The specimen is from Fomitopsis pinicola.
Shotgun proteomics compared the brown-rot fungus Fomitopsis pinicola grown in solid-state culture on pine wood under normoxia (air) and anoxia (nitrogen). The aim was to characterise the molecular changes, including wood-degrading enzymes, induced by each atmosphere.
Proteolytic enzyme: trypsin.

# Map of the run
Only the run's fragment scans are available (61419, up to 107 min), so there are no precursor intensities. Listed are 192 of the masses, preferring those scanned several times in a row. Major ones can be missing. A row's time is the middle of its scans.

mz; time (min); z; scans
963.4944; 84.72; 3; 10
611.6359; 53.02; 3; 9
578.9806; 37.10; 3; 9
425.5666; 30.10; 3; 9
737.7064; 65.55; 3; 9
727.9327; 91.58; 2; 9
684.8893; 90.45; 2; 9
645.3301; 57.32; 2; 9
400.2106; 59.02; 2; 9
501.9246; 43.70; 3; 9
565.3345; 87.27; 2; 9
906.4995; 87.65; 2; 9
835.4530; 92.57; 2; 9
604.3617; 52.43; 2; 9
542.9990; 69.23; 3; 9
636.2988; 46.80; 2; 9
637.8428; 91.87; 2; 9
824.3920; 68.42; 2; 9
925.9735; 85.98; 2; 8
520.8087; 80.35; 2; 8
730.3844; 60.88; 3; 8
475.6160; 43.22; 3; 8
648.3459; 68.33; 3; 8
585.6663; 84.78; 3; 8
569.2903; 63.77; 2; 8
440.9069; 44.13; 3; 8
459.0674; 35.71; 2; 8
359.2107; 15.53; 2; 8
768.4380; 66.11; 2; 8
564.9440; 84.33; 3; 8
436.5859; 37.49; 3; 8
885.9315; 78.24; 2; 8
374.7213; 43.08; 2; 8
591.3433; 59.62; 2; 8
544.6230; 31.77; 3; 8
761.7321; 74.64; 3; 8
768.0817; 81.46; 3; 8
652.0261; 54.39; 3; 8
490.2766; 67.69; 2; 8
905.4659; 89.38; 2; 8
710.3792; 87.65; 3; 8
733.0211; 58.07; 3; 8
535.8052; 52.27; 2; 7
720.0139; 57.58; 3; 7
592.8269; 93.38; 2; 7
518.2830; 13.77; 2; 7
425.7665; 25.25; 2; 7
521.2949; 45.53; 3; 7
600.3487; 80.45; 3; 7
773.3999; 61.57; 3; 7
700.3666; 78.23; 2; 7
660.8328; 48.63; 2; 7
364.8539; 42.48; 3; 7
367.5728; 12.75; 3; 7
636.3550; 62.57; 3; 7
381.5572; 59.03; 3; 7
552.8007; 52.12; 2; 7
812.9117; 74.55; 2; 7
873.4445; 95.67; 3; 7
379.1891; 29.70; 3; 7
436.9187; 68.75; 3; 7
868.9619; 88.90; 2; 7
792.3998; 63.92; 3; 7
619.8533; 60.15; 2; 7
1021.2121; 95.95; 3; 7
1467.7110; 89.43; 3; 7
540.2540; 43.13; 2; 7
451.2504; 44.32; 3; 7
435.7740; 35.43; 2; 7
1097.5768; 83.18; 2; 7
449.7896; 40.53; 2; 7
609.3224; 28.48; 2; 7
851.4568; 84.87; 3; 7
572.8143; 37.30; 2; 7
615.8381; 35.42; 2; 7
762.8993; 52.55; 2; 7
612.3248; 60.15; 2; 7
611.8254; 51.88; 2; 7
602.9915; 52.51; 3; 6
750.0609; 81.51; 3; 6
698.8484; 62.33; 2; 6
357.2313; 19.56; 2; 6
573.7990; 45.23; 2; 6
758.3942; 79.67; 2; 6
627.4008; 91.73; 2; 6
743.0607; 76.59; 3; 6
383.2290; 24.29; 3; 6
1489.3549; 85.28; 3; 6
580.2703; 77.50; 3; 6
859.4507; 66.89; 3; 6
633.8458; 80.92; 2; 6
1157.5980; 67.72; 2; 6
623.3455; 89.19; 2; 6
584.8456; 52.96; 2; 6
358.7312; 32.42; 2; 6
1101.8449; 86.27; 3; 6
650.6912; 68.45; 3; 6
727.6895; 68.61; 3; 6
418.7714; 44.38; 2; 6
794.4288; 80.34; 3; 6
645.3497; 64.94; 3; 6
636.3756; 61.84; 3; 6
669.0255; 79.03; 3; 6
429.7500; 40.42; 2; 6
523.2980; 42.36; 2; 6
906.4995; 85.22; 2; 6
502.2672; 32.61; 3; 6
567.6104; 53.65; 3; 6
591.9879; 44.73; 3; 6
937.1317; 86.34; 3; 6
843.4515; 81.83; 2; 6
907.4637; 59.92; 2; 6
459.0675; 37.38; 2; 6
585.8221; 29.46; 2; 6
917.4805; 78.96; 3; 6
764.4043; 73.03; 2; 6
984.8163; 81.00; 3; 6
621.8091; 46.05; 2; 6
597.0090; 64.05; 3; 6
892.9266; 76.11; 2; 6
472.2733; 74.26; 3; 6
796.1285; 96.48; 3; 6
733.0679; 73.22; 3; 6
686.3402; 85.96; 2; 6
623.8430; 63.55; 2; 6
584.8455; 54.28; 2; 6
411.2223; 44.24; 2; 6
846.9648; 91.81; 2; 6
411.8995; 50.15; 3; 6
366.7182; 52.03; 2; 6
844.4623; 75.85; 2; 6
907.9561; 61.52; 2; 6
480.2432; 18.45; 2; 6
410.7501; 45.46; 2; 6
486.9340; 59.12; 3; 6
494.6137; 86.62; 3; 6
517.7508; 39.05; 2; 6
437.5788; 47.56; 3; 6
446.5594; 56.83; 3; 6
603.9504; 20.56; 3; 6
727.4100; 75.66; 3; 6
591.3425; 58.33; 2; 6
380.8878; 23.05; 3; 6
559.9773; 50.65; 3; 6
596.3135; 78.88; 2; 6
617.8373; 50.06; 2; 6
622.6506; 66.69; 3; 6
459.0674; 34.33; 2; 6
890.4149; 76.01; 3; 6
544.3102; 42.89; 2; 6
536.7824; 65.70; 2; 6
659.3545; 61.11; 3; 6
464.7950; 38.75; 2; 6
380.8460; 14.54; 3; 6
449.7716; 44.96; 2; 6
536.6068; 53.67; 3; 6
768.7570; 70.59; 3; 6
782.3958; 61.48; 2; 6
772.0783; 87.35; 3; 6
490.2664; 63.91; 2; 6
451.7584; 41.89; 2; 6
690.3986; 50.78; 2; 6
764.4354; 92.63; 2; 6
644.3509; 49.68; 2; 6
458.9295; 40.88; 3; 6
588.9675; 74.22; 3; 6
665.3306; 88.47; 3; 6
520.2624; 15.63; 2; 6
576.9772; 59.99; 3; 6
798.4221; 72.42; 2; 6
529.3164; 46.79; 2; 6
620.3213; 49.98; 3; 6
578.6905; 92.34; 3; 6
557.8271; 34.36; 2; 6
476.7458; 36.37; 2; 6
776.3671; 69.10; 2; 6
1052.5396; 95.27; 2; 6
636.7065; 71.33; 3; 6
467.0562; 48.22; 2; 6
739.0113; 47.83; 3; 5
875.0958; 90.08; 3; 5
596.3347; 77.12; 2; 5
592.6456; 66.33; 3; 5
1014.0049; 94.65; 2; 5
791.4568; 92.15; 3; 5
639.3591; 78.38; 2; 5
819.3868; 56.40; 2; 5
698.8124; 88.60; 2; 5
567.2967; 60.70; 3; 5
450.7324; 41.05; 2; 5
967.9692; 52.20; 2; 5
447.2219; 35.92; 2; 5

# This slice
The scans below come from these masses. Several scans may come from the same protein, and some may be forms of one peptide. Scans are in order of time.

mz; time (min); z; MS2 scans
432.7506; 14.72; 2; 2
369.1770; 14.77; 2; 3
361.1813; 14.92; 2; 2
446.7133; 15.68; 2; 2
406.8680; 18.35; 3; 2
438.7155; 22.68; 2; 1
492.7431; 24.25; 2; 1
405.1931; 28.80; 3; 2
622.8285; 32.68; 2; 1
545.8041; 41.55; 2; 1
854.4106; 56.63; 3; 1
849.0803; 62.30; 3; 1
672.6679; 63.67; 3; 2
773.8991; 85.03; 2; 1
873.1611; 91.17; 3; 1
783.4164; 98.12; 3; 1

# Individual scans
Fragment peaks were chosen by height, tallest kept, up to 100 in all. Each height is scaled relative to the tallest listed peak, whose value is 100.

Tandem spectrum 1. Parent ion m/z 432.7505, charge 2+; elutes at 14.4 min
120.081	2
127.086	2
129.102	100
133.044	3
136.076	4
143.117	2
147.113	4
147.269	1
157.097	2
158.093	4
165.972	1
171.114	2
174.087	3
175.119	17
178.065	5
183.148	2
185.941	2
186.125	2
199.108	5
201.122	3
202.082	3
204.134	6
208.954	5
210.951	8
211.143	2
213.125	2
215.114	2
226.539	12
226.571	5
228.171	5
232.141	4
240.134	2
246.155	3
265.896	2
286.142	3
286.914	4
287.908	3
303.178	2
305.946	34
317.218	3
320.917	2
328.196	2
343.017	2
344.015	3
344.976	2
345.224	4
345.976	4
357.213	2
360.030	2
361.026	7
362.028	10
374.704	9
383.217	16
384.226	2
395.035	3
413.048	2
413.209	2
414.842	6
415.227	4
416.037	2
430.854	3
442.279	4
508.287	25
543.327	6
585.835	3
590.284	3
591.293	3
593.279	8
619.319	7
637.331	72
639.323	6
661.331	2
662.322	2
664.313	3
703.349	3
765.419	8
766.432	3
Top hit: VKEYLGR [confident, 99%]
Source protein: NAD-binding protein (FOMPIDRAFT_1026770, S8EP34, Fomitopsis schrenkii)
Explained peaks: {"136.076": "imm Y", "158.093": "y1-NH3", "175.119": "y1", "211.143": "b2-NH3", "215.114": "y2-NH3", "228.171": "b2", "232.141": "y2", "328.196": "y3-NH3", "345.224": "y3", "357.213": "b3", "374.704": "y6-NH3²⁺", "383.217": "y6²⁺", "508.287": "y4", "619.319": "y5-H2O", "637.331": "y5", "765.419": "y6"}

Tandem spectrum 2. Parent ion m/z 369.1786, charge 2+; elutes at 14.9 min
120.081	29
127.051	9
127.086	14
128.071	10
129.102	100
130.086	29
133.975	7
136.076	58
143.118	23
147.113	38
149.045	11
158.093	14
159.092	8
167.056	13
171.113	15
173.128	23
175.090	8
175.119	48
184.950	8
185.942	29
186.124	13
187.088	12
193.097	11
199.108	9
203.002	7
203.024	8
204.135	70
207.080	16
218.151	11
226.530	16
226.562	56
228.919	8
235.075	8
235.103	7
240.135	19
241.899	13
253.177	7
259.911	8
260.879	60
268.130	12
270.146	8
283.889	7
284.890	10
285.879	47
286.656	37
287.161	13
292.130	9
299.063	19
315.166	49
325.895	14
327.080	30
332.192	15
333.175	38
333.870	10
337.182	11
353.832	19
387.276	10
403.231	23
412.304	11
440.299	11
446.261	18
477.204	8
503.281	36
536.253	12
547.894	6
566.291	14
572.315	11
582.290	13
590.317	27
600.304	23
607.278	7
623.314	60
Top hit: M(ox)SGLEGK [confident, 99%]
Source protein: NAD-binding protein (FOMPIDRAFT_1026770, S8EP34, Fomitopsis schrenkii)
Explained peaks: {"129.102": "y1-H2O", "130.086": "y1-NH3", "147.113": "y1", "186.124": "y2-H2O", "204.135": "y2", "207.080": "a2", "235.075": "b2", "286.656": "y6-H2O²⁺", "315.166": "y3-H2O", "333.175": "y3", "337.182": "p-CH4SO²⁺", "446.261": "y4", "503.281": "y5", "590.317": "y6"}

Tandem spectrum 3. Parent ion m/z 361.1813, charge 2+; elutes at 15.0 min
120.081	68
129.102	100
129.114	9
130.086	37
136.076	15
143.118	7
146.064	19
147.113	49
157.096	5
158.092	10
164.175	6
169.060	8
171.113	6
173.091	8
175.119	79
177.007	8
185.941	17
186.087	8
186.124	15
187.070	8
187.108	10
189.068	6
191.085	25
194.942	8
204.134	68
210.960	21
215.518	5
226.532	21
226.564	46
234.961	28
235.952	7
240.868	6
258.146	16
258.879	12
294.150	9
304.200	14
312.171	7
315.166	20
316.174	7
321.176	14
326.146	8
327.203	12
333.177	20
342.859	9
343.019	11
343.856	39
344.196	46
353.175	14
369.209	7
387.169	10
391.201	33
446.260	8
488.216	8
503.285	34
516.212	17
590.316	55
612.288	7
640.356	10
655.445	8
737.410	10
Relative to scan 2, this peptide measures about 15.99 Da lighter. Recurring here: scan 2's y1, y2, y3, y4, y5 and y6.
Top hit: MSGLEGK [confident, 99%]
Source protein: NAD-binding protein (FOMPIDRAFT_1026770, S8EP34, Fomitopsis schrenkii)
Explained peaks: {"129.102": "y1-H2O", "130.086": "y1-NH3", "147.113": "y1", "186.124": "y2-H2O", "187.108": "y2-NH3", "191.085": "a2", "204.134": "y2", "258.146": "int SGL", "315.166": "y3-H2O", "333.177": "y3", "446.260": "y4", "503.285": "y5", "590.316": "y6"}

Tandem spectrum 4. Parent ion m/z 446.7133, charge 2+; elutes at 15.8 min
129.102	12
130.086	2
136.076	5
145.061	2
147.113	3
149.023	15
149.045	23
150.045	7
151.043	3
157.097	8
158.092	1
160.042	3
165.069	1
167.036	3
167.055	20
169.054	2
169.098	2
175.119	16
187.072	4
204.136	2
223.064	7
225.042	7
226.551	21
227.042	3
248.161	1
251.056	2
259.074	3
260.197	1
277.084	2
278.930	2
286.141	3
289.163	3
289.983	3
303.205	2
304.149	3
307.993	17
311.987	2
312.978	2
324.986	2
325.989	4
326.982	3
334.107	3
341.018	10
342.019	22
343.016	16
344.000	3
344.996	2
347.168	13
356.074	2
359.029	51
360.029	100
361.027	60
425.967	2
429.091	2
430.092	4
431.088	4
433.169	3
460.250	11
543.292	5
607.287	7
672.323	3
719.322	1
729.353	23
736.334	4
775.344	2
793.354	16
Top hit: VGEM(ox)IGDR [confident, 99%]
Source protein: NAD-binding protein (FOMPIDRAFT_1026770, S8EP34, Fomitopsis schrenkii)
Explained peaks: {"129.102": "a2", "157.097": "b2", "158.092": "y1-NH3", "175.119": "y1", "286.141": "b3", "304.149": "y5²⁺", "347.168": "y3", "433.169": "b4", "460.250": "y4", "543.292": "y5-CH4SO", "607.287": "y5", "729.353": "y7-CH4SO", "736.334": "y6", "775.344": "y7-H2O", "793.354": "y7"}

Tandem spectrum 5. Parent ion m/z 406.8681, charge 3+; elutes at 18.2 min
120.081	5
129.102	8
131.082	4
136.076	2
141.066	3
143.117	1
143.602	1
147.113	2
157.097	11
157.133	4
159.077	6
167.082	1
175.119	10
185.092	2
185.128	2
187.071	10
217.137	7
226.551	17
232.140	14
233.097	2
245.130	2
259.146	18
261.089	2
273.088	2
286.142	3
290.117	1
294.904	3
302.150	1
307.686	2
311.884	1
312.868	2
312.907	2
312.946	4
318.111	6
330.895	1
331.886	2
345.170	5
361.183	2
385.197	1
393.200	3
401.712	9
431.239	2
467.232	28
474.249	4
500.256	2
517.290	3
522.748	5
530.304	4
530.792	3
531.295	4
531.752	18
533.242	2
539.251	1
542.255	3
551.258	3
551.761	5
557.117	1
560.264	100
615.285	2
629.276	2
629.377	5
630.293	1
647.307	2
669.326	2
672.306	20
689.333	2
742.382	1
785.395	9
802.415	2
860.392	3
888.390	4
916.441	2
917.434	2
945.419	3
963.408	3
Relative to scan 4, this peptide measures about 326.17 Da heavier. The peaks in common include that scan's b2, b3 and y1. Moved by the same mass, divided by the ion's charge: scan 4's y5²⁺ to 467.232 (y8²⁺ here).
Top hit: VGEMIGDREGR [confident, 99%]
Source protein: NAD-binding protein (FOMPIDRAFT_1026770, S8EP34, Fomitopsis schrenkii)
Explained peaks: {"129.102": "a2", "157.097": "b2", "159.077": "int GE-CO", "175.119": "y1", "187.071": "int GE", "217.137": "int MI-CO", "232.140": "y2", "233.097": "int EM-CO", "245.130": "int MI", "259.146": "y4²⁺", "261.089": "int EM", "286.142": "b3", "318.111": "int GEM", "345.170": "y6²⁺", "361.183": "y3", "393.200": "y7-NH3²⁺", "401.712": "y7²⁺", "467.232": "y8²⁺", "500.256": "y4-NH3", "517.290": "y4", "522.748": "b10²⁺", "531.752": "y9²⁺", "551.258": "y10-H2O²⁺", "560.264": "y10²⁺", "615.285": "y5-NH3", "672.306": "y6-NH3", "689.333": "y6", "785.395": "y7-NH3", "802.415": "y7", "916.441": "y8-NH3"}

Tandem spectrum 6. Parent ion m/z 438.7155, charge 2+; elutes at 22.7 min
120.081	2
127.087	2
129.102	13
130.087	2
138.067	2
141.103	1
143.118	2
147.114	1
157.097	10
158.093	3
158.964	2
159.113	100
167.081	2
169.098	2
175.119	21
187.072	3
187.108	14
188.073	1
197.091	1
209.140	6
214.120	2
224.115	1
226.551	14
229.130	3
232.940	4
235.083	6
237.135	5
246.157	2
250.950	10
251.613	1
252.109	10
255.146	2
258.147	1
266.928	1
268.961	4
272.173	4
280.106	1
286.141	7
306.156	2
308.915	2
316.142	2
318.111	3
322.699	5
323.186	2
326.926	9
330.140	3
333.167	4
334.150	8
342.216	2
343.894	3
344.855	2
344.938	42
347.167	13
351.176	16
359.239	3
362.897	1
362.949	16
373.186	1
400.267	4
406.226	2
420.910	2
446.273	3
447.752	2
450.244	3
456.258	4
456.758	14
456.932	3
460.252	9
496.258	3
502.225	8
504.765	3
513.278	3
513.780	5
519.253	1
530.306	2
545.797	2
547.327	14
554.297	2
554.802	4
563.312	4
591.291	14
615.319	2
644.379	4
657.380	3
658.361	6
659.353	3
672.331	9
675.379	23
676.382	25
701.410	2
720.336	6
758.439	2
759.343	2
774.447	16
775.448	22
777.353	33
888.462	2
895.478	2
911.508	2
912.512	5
Relative to scan 4, the neutral mass is about 16.00 Da lighter. Shared peaks include scan 4's b2, b3, y1, y3 and y4. Shifted by that mass: scan 4's y5 to 591.291, y6 to 720.336, y7 to 777.353.
Top hit: VGEMIGDR [confident, 99%]
Source protein: NAD-binding protein (FOMPIDRAFT_1026770, S8EP34, Fomitopsis schrenkii)
Explained peaks: {"129.102": "a2", "157.097": "b2", "158.093": "y1-NH3", "175.119": "y1", "258.147": "a3", "286.141": "b3", "330.140": "y3-NH3", "347.167": "y3", "460.252": "y4", "591.291": "y5", "720.336": "y6", "759.343": "y7-H2O", "777.353": "y7"}
Looks chimeric with: SVVNHVQTSLAR, charge 3, m/z 437.58; its peaks: b2 187.108, y2 246.157, y3 359.239, y4 446.273, y6 675.379, y7 774.447, y8 911.508

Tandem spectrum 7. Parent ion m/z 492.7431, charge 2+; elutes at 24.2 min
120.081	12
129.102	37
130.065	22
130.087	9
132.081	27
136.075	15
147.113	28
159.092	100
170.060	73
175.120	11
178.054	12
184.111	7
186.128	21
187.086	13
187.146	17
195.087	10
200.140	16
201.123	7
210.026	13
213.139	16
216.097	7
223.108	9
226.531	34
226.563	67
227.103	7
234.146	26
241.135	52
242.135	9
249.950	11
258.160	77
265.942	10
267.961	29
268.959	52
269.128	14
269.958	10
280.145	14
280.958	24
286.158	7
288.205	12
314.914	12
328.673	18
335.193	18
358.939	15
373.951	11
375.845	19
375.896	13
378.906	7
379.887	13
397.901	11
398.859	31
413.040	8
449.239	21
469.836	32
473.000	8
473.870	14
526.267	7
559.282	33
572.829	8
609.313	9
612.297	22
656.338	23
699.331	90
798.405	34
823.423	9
Top hit: WVSYNTSK [confident, 99%]
Source protein: NAD-binding protein (FOMPIDRAFT_1026770, S8EP34, Fomitopsis schrenkii)
Explained peaks: {"129.102": "y1-H2O", "130.087": "y1-NH3", "136.075": "imm Y", "147.113": "y1", "159.092": "imm W", "234.146": "y2", "258.160": "a2", "286.158": "b2", "335.193": "y3", "449.239": "y4", "612.297": "y5", "699.331": "y6", "798.405": "y7"}

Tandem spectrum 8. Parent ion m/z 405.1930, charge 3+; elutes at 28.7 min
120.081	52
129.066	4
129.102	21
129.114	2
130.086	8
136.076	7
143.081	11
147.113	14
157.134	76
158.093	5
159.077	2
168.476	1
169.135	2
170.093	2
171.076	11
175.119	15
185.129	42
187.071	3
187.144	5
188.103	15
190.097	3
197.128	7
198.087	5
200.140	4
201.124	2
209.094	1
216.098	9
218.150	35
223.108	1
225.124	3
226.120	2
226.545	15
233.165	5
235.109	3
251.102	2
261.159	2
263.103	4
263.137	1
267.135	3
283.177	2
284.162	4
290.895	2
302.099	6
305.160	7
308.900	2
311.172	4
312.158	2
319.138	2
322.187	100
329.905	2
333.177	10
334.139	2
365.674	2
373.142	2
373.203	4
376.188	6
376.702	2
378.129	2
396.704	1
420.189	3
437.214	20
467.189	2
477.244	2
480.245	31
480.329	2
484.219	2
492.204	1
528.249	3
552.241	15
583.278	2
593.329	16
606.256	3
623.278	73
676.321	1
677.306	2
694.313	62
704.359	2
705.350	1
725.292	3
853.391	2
Top hit: no confident match

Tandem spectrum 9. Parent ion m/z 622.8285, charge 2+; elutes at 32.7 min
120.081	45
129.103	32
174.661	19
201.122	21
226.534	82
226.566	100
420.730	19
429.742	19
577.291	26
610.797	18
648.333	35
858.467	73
Top hit: ADLSPLAGSAQSK [probable, 90%]
Source protein: Actin-like ATPase domain-containing protein (FOMPIDRAFT_40850, S8EMZ0, Fomitopsis schrenkii)
Explained peaks: {"129.103": "y1-H2O", "420.730": "y9-H2O²⁺", "429.742": "y9²⁺", "577.291": "y6", "648.333": "y7", "858.467": "y9"}

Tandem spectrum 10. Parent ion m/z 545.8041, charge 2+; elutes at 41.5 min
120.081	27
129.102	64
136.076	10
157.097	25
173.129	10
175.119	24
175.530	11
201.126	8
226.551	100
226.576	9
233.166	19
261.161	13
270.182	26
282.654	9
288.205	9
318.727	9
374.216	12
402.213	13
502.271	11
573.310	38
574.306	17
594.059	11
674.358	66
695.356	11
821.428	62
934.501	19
Top hit: GVLFTAQAAGR [confident, 99%]
Source protein: NAD-binding protein (FOMPIDRAFT_1026770, S8EP34, Fomitopsis schrenkii)
Explained peaks: {"120.081": "imm F", "129.102": "a2", "157.097": "b2", "175.119": "y1", "233.166": "int LF-CO", "261.161": "int LF", "270.182": "b3", "374.216": "y4", "402.213": "y8-H2O²⁺", "502.271": "y5", "573.310": "y6", "674.358": "y7", "821.428": "y8", "934.501": "y9"}

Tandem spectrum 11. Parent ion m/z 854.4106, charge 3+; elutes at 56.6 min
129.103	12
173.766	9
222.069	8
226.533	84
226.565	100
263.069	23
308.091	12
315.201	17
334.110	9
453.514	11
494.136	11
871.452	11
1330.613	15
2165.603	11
Top hit: M(ox)DAC(cam)IAAAGILKPHTDC(cam)LEYPAK [probable, 90%]
Source protein: NAD-binding protein (FOMPIDRAFT_1026770, S8EP34, Fomitopsis schrenkii)
Explained peaks: {"129.103": "y1-H2O", "263.069": "b2", "315.201": "y3", "334.110": "b3", "494.136": "b4", "871.452": "y15²⁺", "1330.613": "y11"}

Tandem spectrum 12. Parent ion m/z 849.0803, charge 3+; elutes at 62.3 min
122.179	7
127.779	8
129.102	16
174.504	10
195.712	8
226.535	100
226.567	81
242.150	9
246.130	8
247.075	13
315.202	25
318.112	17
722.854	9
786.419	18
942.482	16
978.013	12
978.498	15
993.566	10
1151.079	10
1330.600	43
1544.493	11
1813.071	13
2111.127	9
Against scan 11, the neutral mass is about 15.99 Da lighter. Shared peaks include scan 11's y3 and y11. Shifted by that mass: scan 11's b2 to 247.075, b3 to 318.112.
Top hit: MDAC(cam)IAAAGILKPHTDC(cam)LEYPAK [probable, 90%]
Source protein: NAD-binding protein (FOMPIDRAFT_1026770, S8EP34, Fomitopsis schrenkii)
Explained peaks: {"129.102": "y1-H2O", "242.150": "int AGI", "247.075": "b2", "315.202": "y3", "318.112": "b3", "942.482": "y17²⁺", "978.013": "y18²⁺", "1330.600": "y11"}

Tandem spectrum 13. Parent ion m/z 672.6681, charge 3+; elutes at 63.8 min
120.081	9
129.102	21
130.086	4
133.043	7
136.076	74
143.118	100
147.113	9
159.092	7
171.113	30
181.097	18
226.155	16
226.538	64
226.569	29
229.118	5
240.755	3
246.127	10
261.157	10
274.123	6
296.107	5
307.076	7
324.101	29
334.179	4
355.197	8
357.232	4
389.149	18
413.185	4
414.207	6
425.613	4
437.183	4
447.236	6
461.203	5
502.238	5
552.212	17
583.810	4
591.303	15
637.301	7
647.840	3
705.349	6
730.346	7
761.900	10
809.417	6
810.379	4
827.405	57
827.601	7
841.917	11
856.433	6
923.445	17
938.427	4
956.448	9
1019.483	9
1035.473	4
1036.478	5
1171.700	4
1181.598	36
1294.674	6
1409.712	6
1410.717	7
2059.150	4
Top hit: no reliable match

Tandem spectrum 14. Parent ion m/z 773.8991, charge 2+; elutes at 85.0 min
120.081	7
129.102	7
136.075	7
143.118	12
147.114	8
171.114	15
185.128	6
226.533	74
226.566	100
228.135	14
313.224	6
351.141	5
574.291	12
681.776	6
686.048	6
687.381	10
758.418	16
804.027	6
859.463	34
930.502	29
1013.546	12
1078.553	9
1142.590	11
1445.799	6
Top hit: GLGLEM(ox)ATALAEAGAR [probable, 90%]
Source protein: NAD-binding protein (FOMPIDRAFT_1026770, S8EP34, Fomitopsis schrenkii)
Explained peaks: {"143.118": "a2", "171.114": "b2", "228.135": "b3", "574.291": "y6", "687.381": "y7", "758.418": "y8", "859.463": "y9", "930.502": "y10", "1013.546": "y11-CH4SO", "1142.590": "y12-CH4SO"}

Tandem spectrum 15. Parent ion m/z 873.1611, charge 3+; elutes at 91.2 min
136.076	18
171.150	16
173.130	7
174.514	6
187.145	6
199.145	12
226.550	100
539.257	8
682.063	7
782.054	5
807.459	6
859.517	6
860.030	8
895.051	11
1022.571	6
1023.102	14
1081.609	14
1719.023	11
Top hit: VVYPDPSAAPTLLLVGHSLGGSVIVR [possible, 60%]; none of these [possible, 40%]
Source protein: Protein phosphatase methylesterase 1 (FOMPIDRAFT_150069, S8F2C9, Fomitopsis schrenkii), if the peptide is right
Explained peaks: {"136.076": "imm Y", "171.150": "a2", "199.145": "b2", "859.517": "y17²⁺", "895.051": "y18²⁺", "1081.609": "y11"}

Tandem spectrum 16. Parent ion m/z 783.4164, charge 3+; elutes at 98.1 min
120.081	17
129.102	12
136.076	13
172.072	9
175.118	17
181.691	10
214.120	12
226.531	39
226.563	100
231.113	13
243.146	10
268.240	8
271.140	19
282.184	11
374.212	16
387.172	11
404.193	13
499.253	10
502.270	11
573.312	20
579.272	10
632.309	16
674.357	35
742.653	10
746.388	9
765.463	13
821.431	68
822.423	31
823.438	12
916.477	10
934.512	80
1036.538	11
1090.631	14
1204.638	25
Compared with scan 10, this peptide measures about 1257.63 Da heavier. Shared peaks include scan 10's y1, y4, y5, y6, y7, y8 and y9.
Top hit: QFQEVLSVNVNGVLFTAQAAGR [probable, 90%]
Source protein: NAD-binding protein (FOMPIDRAFT_1026770, S8EP34, Fomitopsis schrenkii)
Explained peaks: {"120.081": "imm F", "172.072": "int NG", "175.118": "y1", "214.120": "int VN", "271.140": "int VNG", "374.212": "y4", "387.172": "b3-NH3", "404.193": "b3", "502.270": "y5", "573.312": "y6", "632.309": "b5", "674.357": "y7", "821.431": "y8", "934.512": "y9", "1204.638": "y12"}

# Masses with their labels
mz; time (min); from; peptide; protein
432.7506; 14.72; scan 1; VKEYLGR; NAD-binding protein (S8EP34)
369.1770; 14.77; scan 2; M(ox)SGLEGK; NAD-binding protein (S8EP34)
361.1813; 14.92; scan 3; MSGLEGK; NAD-binding protein (S8EP34)
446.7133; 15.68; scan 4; VGEM(ox)IGDR; NAD-binding protein (S8EP34)
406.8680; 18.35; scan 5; VGEMIGDREGR; NAD-binding protein (S8EP34)
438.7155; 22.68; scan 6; VGEMIGDR; NAD-binding protein (S8EP34)
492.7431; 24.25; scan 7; WVSYNTSK; NAD-binding protein (S8EP34)
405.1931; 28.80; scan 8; no label; -
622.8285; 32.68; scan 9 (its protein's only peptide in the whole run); ADLSPLAGSAQSK; Actin-like ATPase domain-containing protein (S8EMZ0) (rests on one peptide)
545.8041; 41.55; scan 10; GVLFTAQAAGR; NAD-binding protein (S8EP34)
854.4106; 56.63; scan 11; M(ox)DAC(cam)IAAAGILKPHTDC(cam)LEYPAK; NAD-binding protein (S8EP34)
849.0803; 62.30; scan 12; MDAC(cam)IAAAGILKPHTDC(cam)LEYPAK; NAD-binding protein (S8EP34)
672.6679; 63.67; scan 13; no label; -
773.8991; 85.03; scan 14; GLGLEM(ox)ATALAEAGAR; NAD-binding protein (S8EP34)
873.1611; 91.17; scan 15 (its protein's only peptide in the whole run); VVYPDPSAAPTLLLVGHSLGGSVIVR (uncertain); Protein phosphatase methylesterase 1 (S8F2C9), if the peptide is right (rests on one peptide)
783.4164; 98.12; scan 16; QFQEVLSVNVNGVLFTAQAAGR; NAD-binding protein (S8EP34)

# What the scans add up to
- Scans 1, 2, 3, 4, 5, 6, 7, 10, 11, 12, 14 and 16: 9 peptides of NAD-binding protein (FOMPIDRAFT_1026770, S8EP34, Fomitopsis schrenkii). These scans cover residues 53-68, 86-99, 118-173 and 201-208 of its 300 residues.